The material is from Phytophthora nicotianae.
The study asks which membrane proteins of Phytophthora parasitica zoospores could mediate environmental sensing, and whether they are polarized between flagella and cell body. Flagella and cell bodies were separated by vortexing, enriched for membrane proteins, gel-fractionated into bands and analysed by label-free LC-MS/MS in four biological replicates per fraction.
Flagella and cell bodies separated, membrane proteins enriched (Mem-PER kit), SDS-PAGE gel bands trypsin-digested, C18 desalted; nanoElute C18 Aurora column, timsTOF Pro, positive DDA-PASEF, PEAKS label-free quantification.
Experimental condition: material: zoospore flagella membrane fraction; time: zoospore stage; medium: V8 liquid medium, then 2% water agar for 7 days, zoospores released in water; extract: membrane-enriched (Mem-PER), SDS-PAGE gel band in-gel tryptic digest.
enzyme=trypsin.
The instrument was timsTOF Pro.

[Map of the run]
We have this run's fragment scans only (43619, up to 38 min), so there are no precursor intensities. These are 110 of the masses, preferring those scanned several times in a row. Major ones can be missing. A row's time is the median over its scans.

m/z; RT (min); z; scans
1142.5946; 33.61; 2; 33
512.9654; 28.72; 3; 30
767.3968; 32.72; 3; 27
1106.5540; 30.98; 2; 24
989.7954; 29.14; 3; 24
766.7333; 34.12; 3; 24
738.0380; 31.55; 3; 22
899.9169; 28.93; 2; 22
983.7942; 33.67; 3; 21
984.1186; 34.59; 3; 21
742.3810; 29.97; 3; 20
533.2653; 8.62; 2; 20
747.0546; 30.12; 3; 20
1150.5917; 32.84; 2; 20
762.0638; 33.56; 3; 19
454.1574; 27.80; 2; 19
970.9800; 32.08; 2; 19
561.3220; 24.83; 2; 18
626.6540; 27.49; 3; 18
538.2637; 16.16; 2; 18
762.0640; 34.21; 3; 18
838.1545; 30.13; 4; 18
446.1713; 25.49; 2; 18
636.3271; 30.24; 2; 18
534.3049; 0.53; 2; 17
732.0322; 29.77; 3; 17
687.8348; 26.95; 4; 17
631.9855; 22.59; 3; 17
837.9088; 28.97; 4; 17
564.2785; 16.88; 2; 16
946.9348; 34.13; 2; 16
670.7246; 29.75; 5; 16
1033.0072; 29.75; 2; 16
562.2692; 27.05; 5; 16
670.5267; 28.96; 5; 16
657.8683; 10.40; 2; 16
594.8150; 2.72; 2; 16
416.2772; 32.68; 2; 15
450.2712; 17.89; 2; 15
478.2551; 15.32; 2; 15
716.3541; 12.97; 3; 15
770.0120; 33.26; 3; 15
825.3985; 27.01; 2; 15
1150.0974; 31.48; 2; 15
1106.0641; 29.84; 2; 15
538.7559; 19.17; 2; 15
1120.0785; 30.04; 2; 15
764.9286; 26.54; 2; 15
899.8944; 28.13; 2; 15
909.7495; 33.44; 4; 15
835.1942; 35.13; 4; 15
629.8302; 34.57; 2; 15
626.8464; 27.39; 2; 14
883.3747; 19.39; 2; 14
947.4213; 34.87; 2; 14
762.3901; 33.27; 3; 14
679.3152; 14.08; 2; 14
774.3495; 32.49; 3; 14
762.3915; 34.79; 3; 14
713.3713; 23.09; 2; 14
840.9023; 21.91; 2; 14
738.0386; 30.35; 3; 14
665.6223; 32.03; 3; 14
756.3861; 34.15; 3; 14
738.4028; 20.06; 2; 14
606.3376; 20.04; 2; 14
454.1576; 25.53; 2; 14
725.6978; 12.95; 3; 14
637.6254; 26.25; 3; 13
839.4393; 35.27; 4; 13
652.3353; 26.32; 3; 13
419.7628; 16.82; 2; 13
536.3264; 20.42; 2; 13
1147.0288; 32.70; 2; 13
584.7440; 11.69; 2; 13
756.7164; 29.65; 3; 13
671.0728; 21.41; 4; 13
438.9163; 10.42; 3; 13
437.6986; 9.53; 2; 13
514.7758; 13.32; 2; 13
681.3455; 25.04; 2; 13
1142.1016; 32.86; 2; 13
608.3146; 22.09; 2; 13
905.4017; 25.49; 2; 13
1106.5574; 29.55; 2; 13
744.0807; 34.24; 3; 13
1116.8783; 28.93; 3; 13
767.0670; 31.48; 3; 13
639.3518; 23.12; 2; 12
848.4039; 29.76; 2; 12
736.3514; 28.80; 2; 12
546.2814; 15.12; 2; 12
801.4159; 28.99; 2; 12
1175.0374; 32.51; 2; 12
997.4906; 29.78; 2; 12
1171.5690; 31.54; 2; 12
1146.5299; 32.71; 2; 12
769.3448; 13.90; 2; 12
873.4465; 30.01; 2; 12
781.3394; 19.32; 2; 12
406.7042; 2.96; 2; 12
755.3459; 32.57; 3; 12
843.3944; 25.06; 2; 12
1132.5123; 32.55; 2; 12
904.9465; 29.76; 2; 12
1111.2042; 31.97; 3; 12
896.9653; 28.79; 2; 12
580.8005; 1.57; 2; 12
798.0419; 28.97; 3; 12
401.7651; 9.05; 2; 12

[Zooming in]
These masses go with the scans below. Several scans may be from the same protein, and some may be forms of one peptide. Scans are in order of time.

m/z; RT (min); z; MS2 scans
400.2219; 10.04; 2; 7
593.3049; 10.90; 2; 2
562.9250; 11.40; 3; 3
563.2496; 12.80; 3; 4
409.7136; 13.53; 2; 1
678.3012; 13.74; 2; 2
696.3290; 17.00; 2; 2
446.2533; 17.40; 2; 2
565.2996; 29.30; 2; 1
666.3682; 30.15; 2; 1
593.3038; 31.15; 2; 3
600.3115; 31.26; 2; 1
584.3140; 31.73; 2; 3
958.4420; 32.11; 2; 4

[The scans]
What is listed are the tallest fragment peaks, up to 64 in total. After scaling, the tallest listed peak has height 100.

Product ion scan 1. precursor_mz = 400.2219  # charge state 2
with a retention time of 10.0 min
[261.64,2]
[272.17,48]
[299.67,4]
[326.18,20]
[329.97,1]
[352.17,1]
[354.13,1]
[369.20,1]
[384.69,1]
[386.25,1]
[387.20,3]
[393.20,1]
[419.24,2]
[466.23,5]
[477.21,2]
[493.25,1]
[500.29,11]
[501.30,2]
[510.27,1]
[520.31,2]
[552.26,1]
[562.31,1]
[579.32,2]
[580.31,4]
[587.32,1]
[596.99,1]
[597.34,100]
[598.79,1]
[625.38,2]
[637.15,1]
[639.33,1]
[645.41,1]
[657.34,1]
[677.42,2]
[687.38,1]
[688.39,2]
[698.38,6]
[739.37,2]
Proposed peptide: TTPLDPR [secure, 99%]
From: Cytochrome c oxidase subunit 6b-1 (AM587_10004583, W2N0S8)
Peaks accounted for:
272.17: y2
387.20: y3
500.29: y4
597.34: y5
698.38: y6
580.31: y5-17

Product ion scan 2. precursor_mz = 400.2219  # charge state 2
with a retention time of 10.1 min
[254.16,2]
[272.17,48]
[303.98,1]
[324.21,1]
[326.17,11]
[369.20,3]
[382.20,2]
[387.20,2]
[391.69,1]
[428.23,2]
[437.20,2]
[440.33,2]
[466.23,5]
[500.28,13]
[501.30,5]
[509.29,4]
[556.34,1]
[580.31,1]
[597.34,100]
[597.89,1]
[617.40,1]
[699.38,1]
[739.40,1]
The same precursor as scan 1 and at about the same time. Recurring here: scan 1's y2, y3, y4 and y5.
Proposed peptide: TTPLDPR [secure, 98%]
From: Cytochrome c oxidase subunit 6b-1 (AM587_10004583, W2N0S8)
Peaks accounted for:
272.17: y2
387.20: y3
500.28: y4
597.34: y5
254.16: y2-18
580.31: y5-17
326.17: PLD internal

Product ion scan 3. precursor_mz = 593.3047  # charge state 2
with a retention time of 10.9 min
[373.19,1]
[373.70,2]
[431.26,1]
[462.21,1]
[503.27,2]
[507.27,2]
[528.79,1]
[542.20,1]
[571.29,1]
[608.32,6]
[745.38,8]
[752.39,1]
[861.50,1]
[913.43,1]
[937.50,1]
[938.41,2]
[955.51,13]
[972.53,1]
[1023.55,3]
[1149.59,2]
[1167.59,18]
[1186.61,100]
Proposed peptide: ETPIHTFQGR [probable, 95%]
From: Uncharacterized protein (AM588_10001072, A0A0W8CPA7)
Peaks accounted for:
507.27: y4
608.32: y5
745.38: y6
373.19: y6^2
955.51: y8
528.79: y9^2
937.50: y8-18

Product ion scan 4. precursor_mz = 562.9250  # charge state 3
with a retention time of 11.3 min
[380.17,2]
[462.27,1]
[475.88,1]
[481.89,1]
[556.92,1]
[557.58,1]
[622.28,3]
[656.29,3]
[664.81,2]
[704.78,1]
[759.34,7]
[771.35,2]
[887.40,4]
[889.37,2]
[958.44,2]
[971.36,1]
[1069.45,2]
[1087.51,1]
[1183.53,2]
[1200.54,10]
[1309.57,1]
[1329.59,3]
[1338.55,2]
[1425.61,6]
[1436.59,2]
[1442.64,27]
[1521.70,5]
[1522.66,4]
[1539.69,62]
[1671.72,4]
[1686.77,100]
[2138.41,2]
Proposed peptide: FPNQNQAQHC(cam)WTR [secure, 99%]
From: Cytochrome c oxidase subunit 6b-1 (AM587_10004583, W2N0S8)
Peaks accounted for:
622.28: y4
759.34: y5
380.17: y5^2
887.40: y6
958.44: y7
1200.54: y9
664.81: y10^2
1442.64: y11
1539.69: y12
1183.53: y9-17
656.29: y10-17^2
1425.61: y11-17
1521.70: y12-18
1522.66: y12-17
556.92: precursor-18^3
1686.77: precursor

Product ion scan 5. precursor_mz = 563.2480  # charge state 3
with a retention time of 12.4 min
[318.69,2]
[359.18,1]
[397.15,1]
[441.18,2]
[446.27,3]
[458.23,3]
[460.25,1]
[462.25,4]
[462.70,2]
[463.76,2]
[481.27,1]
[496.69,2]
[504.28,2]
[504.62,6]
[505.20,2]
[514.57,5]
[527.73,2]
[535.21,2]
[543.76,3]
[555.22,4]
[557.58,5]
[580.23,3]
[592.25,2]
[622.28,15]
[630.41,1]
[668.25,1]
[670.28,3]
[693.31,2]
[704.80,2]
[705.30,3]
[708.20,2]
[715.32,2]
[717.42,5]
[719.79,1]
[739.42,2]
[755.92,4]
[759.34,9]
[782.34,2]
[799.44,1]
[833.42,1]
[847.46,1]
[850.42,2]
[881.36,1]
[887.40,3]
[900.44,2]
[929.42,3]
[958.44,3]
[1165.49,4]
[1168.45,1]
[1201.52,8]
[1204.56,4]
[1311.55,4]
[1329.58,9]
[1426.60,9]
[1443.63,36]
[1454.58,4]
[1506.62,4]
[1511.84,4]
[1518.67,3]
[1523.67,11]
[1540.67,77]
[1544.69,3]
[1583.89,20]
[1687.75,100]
Relative to scan 4, this peptide measures about 0.97 Da heavier. The peaks in common include scan 4's y4, y5, y6 and y7. Shifted by that mass: that scan's y9 to 1201.52, y11 to 1443.63, y12 to 1540.67.
Proposed peptide: FPNQN(deam)QAQHC(cam)WTR [favoured, 75%] or FPNQNQ(deam)AQHC(cam)WTR [outside chance, 10%]
From: Cytochrome c oxidase subunit 6b-1 (AM587_10004583, W2N0S8)
Fragments explained for the leading candidate:
462.25: y3
622.28: y4
759.34: y5
887.40: y6
958.44: y7
543.76: y8^2
1201.52: y9
1329.58: y10
1443.63: y11
1540.67: y12
929.42: b8
1311.55: y10-18
1426.60: y11-17
1523.67: y12-17
557.58: precursor-17^3
1687.75: precursor

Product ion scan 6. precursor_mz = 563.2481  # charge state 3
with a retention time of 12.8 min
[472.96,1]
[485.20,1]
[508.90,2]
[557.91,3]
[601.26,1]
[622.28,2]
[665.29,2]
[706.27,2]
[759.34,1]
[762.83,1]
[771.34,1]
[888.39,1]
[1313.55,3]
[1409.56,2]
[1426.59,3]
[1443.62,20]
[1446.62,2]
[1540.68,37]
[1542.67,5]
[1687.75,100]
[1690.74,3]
Against scan 4, this peptide measures about 0.97 Da heavier. The peaks in common include that scan's y4 and y5. Shifted by that mass, divided by the ion's charge: scan 4's y10^2 to 665.29, y11 to 1443.62, y12 to 1540.68.
Proposed peptide: FPNQN(deam)QAQHC(cam)WTR [uncertain, 60%] or FPNQNQAQ(deam)HC(cam)WTR [outside chance, 20%]
From: Cytochrome c oxidase subunit 6b-1 (AM587_10004583, W2N0S8), if the peptide is right
Fragments explained for the leading candidate:
622.28: y4
759.34: y5
601.26: y9^2
665.29: y10^2
1443.62: y11
1540.68: y12
1426.59: y11-17
1687.75: precursor

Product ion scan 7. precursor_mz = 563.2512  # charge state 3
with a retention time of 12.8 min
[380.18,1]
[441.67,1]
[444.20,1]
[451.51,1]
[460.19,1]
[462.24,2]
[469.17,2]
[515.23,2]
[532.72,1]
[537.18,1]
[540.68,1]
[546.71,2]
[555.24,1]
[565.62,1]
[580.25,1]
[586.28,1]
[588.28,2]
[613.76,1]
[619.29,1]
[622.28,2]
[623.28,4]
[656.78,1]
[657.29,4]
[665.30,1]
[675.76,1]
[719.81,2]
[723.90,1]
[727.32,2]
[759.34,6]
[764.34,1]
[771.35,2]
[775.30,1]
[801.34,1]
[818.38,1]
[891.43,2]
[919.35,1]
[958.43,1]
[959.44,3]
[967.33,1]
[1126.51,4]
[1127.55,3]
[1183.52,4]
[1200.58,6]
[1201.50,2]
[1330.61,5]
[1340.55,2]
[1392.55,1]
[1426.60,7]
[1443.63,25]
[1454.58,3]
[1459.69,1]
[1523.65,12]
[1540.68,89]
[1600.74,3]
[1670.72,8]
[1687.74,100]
Compared with scan 4, this peptide measures about 0.98 Da heavier. Recurring here: that scan's y4, y5 and y7. Shifted by that mass, divided by the ion's charge: scan 4's y10^2 to 665.30, y11 to 1443.63, y12 to 1540.68.
Proposed peptide: FPNQ(deam)NQAQHC(cam)WTR [uncertain, 60%] or FPNQN(deam)QAQHC(cam)WTR [outside chance, 20%] or FPNQNQ(deam)AQHC(cam)WTR [outside chance, 15%] or FPN(deam)QNQAQHC(cam)WTR [outside chance, 5%]
From: Cytochrome c oxidase subunit 6b-1 (AM587_10004583, W2N0S8)
Fragments explained for the leading candidate:
462.24: y3
622.28: y4
759.34: y5
444.20: y6^2
958.43: y7
665.30: y10^2
1443.63: y11
1540.68: y12
801.34: b7
613.76: b10^2
1183.52: y9-17
656.78: y10-17^2
1426.60: y11-17
1523.65: y12-17
1687.74: precursor

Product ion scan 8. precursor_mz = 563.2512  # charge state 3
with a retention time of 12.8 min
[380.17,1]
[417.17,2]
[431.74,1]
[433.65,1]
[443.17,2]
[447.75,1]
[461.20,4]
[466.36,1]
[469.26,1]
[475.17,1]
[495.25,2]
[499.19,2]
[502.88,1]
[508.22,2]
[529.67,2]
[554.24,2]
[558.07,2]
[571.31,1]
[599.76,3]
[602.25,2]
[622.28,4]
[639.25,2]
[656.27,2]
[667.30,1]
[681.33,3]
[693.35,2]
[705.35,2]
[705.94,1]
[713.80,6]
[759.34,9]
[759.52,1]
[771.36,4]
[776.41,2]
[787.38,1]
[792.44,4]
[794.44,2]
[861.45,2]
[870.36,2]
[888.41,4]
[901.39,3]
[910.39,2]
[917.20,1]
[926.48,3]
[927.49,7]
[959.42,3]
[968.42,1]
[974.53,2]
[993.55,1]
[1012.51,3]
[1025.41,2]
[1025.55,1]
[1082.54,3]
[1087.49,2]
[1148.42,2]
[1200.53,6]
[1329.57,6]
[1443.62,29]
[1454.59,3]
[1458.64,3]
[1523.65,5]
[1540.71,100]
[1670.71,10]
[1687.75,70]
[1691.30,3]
Compared with scan 4, this peptide measures about 0.98 Da heavier. Shared peaks include scan 4's y4, y5, y5^2 and y9. Moved by the same mass: scan 4's y11 to 1443.62.
Proposed peptide: FPNQ(deam)NQAQHC(cam)WTR [favoured, 75%] or FPNQNQAQ(deam)HC(cam)WTR [outside chance, 10%] or FPN(deam)QNQAQHC(cam)WTR [outside chance, 5%]
From: Cytochrome c oxidase subunit 6b-1 (AM587_10004583, W2N0S8)
Fragments explained for the leading candidate:
622.28: y4
759.34: y5
380.17: y5^2
1200.53: y9
1329.57: y10
1443.62: y11
602.25: b5
870.36: y6-17
656.27: y10-18^2
713.80: y11-17^2
1523.65: y12-17
1687.75: precursor

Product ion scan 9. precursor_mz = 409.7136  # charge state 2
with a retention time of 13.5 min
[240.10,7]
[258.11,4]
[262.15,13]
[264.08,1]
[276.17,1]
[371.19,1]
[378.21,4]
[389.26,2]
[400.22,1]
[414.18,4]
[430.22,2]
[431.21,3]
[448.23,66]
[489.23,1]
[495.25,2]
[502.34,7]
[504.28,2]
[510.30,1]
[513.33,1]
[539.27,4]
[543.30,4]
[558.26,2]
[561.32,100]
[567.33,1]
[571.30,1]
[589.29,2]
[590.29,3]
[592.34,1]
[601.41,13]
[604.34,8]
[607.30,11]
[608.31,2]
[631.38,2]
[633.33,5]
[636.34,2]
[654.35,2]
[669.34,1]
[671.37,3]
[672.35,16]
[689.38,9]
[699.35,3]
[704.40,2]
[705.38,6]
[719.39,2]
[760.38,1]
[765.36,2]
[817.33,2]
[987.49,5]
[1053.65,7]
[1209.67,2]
Proposed peptide: EAGIWSR [uncertain, 40%] or EAGLWSR [outside chance, 35%]
From: AGC protein kinase (L915_19853, W2FSZ5), if the peptide is right
Fragments explained for the leading candidate:
262.15: y2
448.23: y3
561.32: y4
689.38: y6
371.19: b4
430.22: y3-18
431.21: y3-17
543.30: y4-18
671.37: y6-18
672.35: y6-17
539.27: b5-18

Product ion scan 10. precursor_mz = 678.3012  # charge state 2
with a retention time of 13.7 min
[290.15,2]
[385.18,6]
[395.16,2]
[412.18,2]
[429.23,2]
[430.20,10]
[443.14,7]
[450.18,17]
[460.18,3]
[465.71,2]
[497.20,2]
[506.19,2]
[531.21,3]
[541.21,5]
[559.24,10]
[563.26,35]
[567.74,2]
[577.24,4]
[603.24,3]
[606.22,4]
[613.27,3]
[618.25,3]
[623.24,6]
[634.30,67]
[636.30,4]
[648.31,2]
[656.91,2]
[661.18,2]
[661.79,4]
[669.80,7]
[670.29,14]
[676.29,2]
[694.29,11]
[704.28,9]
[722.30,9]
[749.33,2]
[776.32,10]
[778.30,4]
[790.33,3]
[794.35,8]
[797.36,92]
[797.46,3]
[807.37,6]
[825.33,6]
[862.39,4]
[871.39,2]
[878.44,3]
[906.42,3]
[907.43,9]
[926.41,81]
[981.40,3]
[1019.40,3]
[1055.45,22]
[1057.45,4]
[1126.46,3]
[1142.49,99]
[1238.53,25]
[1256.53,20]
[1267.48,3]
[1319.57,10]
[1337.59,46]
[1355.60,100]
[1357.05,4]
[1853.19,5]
Proposed peptide: VNSEEYAIC(cam)DR [secure, 99%]
From: Uncharacterized protein (L914_13589, W2MXU3)
Peaks accounted for:
290.15: y2
450.18: y3
563.26: y4
634.30: y5
797.36: y6
926.41: y7
1055.45: y8
1142.49: y9
1256.53: y10
430.20: b4
559.24: b5
722.30: b6
906.42: b8
1238.53: y10-18
412.18: b4-18
704.28: b6-18
776.32: b7-17
878.44: a8
669.80: precursor-17^2
1355.60: precursor

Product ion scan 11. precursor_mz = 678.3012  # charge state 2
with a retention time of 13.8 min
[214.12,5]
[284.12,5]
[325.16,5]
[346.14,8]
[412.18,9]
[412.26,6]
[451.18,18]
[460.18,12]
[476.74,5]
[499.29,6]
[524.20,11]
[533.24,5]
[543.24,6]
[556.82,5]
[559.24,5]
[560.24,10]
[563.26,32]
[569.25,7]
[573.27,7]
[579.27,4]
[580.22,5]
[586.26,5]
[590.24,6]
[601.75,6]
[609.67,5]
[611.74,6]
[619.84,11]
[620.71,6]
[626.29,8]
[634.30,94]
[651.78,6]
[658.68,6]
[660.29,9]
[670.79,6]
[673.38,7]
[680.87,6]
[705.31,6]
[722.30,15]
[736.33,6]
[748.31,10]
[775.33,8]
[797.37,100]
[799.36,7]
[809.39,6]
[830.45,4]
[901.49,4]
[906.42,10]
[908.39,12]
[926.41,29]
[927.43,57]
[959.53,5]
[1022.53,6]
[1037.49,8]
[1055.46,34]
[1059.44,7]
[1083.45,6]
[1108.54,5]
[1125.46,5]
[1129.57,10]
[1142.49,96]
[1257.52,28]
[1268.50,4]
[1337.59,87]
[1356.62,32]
Same precursor as scan 10 and at about the same time. Recurring here: that scan's b5, b6, b8, y5, y6, y7, y8 and y9.
Proposed peptide: VNSEEYAIC(cam)DR [secure, 99%]
From: Uncharacterized protein (L914_13589, W2MXU3)
Peaks accounted for:
634.30: y5
797.37: y6
926.41: y7
1055.46: y8
1142.49: y9
214.12: b2
559.24: b5
722.30: b6
906.42: b8
908.39: y7-18
1125.46: y9-17
412.18: b4-18
775.33: b7-18

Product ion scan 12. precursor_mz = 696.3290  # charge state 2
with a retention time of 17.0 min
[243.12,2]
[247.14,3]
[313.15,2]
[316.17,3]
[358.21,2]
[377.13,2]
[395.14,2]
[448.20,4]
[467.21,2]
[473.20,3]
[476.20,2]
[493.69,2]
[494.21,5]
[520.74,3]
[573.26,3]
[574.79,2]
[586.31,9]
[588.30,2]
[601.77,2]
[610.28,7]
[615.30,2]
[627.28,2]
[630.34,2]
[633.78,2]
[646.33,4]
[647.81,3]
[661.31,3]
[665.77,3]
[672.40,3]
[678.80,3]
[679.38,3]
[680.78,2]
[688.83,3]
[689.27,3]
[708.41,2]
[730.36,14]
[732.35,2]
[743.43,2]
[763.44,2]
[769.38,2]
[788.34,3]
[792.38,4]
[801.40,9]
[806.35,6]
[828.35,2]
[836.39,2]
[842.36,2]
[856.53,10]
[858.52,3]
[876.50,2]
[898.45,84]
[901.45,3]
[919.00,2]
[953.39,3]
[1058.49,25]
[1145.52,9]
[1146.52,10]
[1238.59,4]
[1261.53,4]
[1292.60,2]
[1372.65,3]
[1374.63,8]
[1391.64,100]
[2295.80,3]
Proposed peptide: VFSC(cam)PAGSPMNPK [secure, 99%]
From: Endothelin-converting enzyme 1 (AM587_10006972, A0A0W8CBJ6)
Peaks accounted for:
358.21: y3
586.31: y5
730.36: y7
801.40: y8
898.45: y9
1058.49: y10
1145.52: y11
573.26: y11^2
1292.60: y12
247.14: b2
494.21: b4
806.35: b8
520.74: y10-18^2
316.17: b3-18
476.20: b4-18
788.34: b8-18
313.15: PAGS internal
377.13: FSC(cam)-18 internal
395.14: FSC(cam) internal
1146.52: y11 iso1

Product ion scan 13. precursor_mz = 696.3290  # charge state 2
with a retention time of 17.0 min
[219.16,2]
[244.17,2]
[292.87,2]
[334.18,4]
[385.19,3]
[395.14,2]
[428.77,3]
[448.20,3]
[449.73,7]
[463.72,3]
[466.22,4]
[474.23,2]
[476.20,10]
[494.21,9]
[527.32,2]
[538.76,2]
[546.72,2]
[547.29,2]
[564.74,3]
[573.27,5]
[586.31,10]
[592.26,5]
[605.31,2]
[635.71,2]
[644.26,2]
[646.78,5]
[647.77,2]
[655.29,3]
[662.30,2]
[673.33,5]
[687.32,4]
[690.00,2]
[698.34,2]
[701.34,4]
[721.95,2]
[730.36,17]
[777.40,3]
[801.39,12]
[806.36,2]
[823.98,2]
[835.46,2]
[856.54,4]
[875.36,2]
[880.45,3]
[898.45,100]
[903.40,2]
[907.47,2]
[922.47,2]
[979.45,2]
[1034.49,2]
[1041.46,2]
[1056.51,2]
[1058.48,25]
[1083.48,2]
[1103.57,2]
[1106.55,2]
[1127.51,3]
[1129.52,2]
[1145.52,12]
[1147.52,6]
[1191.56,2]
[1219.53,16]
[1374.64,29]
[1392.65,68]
Same precursor as scan 12 and at about the same time. Shared peaks include scan 12's b8, y5, y7, y8, y9, y10, y11 and y11^2.
Proposed peptide: VFSC(cam)PAGSPMNPK [secure, 99%]
From: Endothelin-converting enzyme 1 (AM587_10006972, A0A0W8CBJ6)
Peaks accounted for:
244.17: y2
586.31: y5
673.33: y6
730.36: y7
801.39: y8
898.45: y9
449.73: y9^2
1058.48: y10
1145.52: y11
573.27: y11^2
646.78: y12^2
334.18: b3
494.21: b4
662.30: b6
806.36: b8
903.40: b9
880.45: y9-18
1041.46: y10-17
1127.51: y11-18
564.74: y11-17^2
476.20: b4-18
687.32: precursor-18^2

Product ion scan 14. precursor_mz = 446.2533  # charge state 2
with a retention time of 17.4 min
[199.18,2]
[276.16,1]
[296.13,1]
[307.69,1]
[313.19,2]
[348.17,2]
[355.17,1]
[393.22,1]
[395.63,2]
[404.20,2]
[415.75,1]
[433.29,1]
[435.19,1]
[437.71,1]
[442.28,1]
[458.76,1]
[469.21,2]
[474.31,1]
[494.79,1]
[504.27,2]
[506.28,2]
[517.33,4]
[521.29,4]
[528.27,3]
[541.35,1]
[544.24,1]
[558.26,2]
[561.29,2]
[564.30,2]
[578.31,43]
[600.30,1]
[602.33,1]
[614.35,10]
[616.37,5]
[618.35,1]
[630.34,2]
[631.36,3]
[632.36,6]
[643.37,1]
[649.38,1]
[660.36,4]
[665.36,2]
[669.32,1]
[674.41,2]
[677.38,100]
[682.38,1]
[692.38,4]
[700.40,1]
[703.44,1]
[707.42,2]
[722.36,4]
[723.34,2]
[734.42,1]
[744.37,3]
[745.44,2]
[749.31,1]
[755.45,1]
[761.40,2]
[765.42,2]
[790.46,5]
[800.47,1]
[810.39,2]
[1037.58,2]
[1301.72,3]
Proposed peptide: TLVGQAFR [probable, 90%]
From: Uncharacterized protein (AM588_10001072, A0A0W8CPA7)
Peaks accounted for:
393.22: y3
521.29: y4
578.31: y5
677.38: y6
790.46: y7
660.36: y6-17

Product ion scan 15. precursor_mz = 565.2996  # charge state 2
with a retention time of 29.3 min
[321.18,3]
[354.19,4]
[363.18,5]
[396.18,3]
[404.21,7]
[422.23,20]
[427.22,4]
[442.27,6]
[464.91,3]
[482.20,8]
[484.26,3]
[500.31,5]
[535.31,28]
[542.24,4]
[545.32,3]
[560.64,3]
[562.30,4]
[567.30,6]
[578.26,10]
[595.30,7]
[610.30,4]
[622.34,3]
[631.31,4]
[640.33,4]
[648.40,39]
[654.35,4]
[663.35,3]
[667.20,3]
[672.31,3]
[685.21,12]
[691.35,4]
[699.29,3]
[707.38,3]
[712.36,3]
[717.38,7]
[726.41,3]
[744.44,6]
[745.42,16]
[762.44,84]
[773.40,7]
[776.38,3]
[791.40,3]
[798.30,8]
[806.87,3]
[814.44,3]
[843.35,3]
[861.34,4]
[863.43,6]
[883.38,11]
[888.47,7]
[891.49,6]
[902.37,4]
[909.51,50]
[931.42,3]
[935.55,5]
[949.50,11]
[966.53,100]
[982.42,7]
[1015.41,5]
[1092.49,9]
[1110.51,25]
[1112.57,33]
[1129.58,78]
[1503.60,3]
Proposed peptide: YGFNLLTSSK [secure, 99%]
From: Uncharacterized protein (L914_13589, W2MXU3)
Peaks accounted for:
422.23: y4
535.31: y5
648.40: y6
762.44: y7
909.51: y8
966.53: y9
482.20: b4
404.21: y4-18
891.49: y8-18
949.50: y9-17
578.26: b5-17
691.35: b6-17
442.27: NLLT internal

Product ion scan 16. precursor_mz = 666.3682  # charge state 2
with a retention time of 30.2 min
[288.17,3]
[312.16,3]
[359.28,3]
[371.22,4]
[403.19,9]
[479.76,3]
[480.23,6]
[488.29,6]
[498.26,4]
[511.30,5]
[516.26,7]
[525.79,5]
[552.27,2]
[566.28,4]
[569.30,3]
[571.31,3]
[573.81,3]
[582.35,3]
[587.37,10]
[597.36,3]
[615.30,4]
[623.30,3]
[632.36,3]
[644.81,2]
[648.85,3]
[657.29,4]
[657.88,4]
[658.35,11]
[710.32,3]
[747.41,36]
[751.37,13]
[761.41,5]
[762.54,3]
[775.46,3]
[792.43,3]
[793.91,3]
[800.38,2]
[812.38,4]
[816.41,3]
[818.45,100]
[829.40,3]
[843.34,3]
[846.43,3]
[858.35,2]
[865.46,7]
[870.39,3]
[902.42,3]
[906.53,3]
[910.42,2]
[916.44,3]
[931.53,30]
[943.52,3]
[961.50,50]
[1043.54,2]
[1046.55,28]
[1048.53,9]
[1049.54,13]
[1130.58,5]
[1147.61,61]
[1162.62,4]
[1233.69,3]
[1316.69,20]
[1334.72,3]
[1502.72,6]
Proposed peptide: VALSPLGAAEFEK [probable, 90%]
From: ATP-dependent protease ATPase subunit HslU (AM587_10016686, W2MUC5)
Peaks accounted for:
552.27: y4
623.30: y5
751.37: y7
961.50: y9
1048.53: y10
371.22: b4
846.43: y8-18
516.26: y10-17^2

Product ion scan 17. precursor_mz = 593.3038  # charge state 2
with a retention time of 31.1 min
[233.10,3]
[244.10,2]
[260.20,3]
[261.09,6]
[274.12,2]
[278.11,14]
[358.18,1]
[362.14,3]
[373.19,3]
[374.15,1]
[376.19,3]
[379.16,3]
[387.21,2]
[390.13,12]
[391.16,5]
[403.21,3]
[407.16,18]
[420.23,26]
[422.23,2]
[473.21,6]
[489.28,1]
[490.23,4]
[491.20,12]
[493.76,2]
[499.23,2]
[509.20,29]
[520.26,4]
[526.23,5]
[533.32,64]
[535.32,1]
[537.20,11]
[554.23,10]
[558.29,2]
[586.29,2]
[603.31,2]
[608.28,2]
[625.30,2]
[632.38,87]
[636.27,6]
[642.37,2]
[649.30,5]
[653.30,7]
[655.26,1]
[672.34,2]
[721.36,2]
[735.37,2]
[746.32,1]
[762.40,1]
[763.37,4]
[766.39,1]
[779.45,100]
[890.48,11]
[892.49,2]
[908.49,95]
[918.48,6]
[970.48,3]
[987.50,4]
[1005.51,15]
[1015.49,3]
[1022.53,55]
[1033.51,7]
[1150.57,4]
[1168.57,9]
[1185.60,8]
Proposed peptide: YNEFVLC(cam)LK [secure, 99%]
From: Cytochrome c oxidase subunit 6b-1 (AM587_10004583, W2N0S8)
Peaks accounted for:
260.20: y2
420.23: y3
533.32: y4
632.38: y5
779.45: y6
908.49: y7
1022.53: y8
278.11: b2
407.16: b3
554.23: b4
653.30: b5
766.39: b6
403.21: y3-17
890.48: y7-18
1005.51: y8-17
261.09: b2-17
390.13: b3-17
537.20: b4-17
636.27: b5-17
379.16: a3
526.23: a4
625.30: a5
1185.60: precursor
244.10: NE internal
274.12: LC(cam) internal
358.18: EFV-18 internal
373.19: VLC(cam) internal
376.19: EFV internal
387.21: LC(cam)L internal
490.23: NEFV internal
520.26: FVLC(cam) internal

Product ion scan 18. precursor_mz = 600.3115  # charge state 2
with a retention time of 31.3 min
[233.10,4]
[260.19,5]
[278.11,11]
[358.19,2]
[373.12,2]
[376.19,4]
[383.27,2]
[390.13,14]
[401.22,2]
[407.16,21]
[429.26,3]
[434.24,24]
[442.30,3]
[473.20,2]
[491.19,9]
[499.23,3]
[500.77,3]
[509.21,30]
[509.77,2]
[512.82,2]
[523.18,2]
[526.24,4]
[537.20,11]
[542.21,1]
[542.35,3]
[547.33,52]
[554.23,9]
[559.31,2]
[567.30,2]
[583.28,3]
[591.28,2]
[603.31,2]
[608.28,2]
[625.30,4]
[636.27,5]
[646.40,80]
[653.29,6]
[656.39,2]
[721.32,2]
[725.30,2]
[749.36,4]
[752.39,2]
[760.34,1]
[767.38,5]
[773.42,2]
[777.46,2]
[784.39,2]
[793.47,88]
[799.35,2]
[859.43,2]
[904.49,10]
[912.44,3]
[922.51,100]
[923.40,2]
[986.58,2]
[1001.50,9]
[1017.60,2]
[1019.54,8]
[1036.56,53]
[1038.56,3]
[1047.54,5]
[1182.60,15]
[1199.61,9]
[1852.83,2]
Compared with scan 17, the neutral mass is about 14.02 Da heavier. Shared peaks include scan 17's b2, b3, b4 and b5. Moved by the same mass: scan 17's y3 to 434.24, y4 to 547.33, y5 to 646.40, y6 to 793.47, y7 to 922.51.
Proposed peptide: YNEFVLC(pam)LK [favoured, 75%]
From: Cytochrome c oxidase subunit 6b-1 (AM587_10004583, W2N0S8), if the peptide is right
Peaks accounted for:
434.24: y3
547.33: y4
646.40: y5
793.47: y6
922.51: y7
1036.56: y8
278.11: b2
407.16: b3
554.23: b4
653.29: b5
1019.54: y8-17
509.77: y8-18^2
390.13: b3-17
537.20: b4-17
636.27: b5-17
749.36: b6-17
923.40: b7-17
625.30: a5
1199.61: precursor
376.19: EFV internal

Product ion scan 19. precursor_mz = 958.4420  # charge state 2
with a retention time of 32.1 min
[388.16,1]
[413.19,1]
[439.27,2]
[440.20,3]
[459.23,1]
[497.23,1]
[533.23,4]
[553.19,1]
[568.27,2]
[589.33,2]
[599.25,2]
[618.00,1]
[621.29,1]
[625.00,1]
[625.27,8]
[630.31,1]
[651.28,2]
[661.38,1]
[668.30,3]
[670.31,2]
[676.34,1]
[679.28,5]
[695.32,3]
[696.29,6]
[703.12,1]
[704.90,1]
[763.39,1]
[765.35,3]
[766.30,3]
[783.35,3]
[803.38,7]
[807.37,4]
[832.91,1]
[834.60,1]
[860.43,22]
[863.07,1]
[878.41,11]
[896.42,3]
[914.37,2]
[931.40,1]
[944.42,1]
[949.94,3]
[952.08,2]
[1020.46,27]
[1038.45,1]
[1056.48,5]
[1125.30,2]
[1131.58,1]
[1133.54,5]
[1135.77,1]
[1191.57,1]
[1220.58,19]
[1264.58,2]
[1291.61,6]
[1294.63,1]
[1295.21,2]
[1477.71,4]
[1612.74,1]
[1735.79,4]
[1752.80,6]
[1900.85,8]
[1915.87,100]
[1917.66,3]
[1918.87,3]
Proposed peptide: YFQN(deam)AASIC(cam)PSSWVER [uncertain, 55%] or YFQ(deam)NAASIC(cam)PSSWVER [uncertain, 40%]
From: Cytochrome c oxidase subunit 6b-1 (AM587_10004583, W2N0S8)
Fragments explained for the leading candidate:
676.34: y5
860.43: y7
1020.46: y8
1133.54: y9
1220.58: y10
1291.61: y11
803.38: y14^2
1752.80: y15
625.27: b5
696.29: b6
896.42: b8
1612.74: b14
1735.79: y15-17
679.28: b6-17
766.30: b7-17
878.41: b8-18
1038.45: b9-18
668.30: a6
949.94: precursor-17^2
1915.87: precursor

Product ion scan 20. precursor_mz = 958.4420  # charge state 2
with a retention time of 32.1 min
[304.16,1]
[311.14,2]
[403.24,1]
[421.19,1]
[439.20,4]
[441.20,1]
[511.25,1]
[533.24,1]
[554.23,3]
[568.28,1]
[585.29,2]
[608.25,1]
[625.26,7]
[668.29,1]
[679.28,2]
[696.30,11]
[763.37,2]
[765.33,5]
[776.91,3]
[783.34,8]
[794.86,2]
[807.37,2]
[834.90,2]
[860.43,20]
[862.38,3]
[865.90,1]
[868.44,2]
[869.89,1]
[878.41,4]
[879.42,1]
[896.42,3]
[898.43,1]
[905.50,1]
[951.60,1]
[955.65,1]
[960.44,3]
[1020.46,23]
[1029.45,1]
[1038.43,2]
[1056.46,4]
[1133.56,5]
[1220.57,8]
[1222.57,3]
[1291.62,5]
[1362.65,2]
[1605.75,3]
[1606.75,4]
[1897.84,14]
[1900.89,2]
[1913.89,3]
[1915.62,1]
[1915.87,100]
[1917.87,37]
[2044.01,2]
Proposed peptide: YFQN(deam)AASIC(cam)PSSWVER [probable, 95%]
From: Cytochrome c oxidase subunit 6b-1 (AM587_10004583, W2N0S8)
Peaks accounted for:
304.16: y2
403.24: y3
763.37: y6
860.43: y7
1020.46: y8
1133.56: y9
1220.57: y10
1291.62: y11
1362.65: y12
1605.75: y14
311.14: b2
439.20: b3
554.23: b4
625.26: b5
696.30: b6
783.34: b7
896.42: b8
1056.46: b9
794.86: y14-17^2
421.19: b3-18
608.25: b5-17
679.28: b6-17
765.33: b7-18
878.41: b8-18
1038.43: b9-18
1915.87: precursor
1606.75: y14 iso1

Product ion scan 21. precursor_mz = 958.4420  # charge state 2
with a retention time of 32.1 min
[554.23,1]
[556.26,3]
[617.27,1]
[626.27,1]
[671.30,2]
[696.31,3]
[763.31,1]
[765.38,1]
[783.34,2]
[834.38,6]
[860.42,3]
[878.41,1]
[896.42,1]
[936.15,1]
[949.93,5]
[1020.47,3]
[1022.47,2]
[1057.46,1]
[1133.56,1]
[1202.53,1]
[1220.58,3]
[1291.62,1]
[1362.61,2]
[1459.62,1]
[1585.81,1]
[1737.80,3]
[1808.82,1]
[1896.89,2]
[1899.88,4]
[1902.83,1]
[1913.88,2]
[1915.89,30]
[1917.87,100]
Same precursor as scan 20 and at about the same time. The peaks in common include that scan's b4, b7, b8, y8, y9, y10 and y11.
Proposed peptide: YFQN(deam)AASIC(cam)PSSWVER [uncertain, 50%] or YFQ(deam)NAASIC(cam)PSSWVER [outside chance, 35%]
From: Cytochrome c oxidase subunit 6b-1 (AM587_10004583, W2N0S8)
Fragments explained for the leading candidate:
1020.47: y8
1133.56: y9
1220.58: y10
1291.62: y11
554.23: b4
783.34: b7
896.42: b8
878.41: b8-18
949.93: precursor-17^2
1915.89: precursor

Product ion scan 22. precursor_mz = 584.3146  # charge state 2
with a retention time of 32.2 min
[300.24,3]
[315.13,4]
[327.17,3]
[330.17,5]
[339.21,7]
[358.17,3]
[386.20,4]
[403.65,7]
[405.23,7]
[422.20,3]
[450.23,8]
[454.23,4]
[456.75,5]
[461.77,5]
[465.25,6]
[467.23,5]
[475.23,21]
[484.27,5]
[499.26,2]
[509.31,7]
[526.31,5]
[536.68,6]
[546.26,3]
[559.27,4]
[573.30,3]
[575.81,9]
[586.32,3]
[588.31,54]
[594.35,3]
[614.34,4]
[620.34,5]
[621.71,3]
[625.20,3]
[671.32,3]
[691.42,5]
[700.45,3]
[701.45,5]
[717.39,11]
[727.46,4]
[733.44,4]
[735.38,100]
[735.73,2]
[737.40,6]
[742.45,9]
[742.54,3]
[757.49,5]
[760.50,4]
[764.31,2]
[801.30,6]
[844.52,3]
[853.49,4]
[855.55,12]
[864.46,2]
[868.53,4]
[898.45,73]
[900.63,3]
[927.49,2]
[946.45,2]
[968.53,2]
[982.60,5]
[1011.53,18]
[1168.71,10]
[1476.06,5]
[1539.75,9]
Proposed peptide: GVLYFLGDQR [secure, 99%]
From: Uncharacterized protein (AM587_10013494, W2GVF3)
Peaks accounted for:
475.23: y4
588.31: y5
735.38: y6
898.45: y7
1011.53: y8

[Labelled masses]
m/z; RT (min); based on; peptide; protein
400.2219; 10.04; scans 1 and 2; TTPLDPR; Cytochrome c oxidase subunit 6b-1 (W2N0S8)
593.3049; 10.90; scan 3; ETPIHTFQGR; Uncharacterized protein (A0A0W8CPA7)
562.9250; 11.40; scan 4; FPNQNQAQHC(cam)WTR; Cytochrome c oxidase subunit 6b-1 (W2N0S8)
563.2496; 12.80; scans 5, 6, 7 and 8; FPNQ(deam)NQAQHC(cam)WTR (site uncertain); Cytochrome c oxidase subunit 6b-1 (W2N0S8)
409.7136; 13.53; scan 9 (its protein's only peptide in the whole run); EAGIWSR (only a guess); AGC protein kinase (W2FSZ5), if the peptide is right (rests on one peptide)
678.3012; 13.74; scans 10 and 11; VNSEEYAIC(cam)DR; Uncharacterized protein (W2MXU3)
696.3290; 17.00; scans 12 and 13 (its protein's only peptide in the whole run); VFSC(cam)PAGSPMNPK; Endothelin-converting enzyme 1 (A0A0W8CBJ6) (rests on one peptide)
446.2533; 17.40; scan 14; TLVGQAFR; Uncharacterized protein (A0A0W8CPA7)
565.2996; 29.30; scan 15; YGFNLLTSSK; Uncharacterized protein (W2MXU3)
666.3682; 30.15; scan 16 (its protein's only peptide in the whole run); VALSPLGAAEFEK; ATP-dependent protease ATPase subunit HslU (W2MUC5) (rests on one peptide)
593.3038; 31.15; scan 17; YNEFVLC(cam)LK; Cytochrome c oxidase subunit 6b-1 (W2N0S8)
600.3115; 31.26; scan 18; YNEFVLC(pam)LK (uncertain); Cytochrome c oxidase subunit 6b-1 (W2N0S8), if the peptide is right
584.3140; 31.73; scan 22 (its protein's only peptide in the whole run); GVLYFLGDQR; Uncharacterized protein (W2GVF3) (rests on one peptide)
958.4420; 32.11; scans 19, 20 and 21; YFQN(deam)AASIC(cam)PSSWVER; Cytochrome c oxidase subunit 6b-1 (W2N0S8)

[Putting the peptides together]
- Scans 1, 2, 4, 5, 7, 8, 17, 19, 20 and 21: 4 peptides of Cytochrome c oxidase subunit 6b-1 (AM587_10004583, W2N0S8). These scans cover residues 10-38 and 50-65 of its 84 residues. Scans 6 and 18 may belong here too.
- Scans 3 and 14: 2 peptides of Uncharacterized protein (AM588_10001072, A0A0W8CPA7). These scans cover residues 21-30 and 94-101 of its 218 residues.
- Scans 10, 11 and 15: 2 peptides of Uncharacterized protein (L914_13589, W2MXU3). These scans cover residues 28-38 and 73-82 of its 142 residues.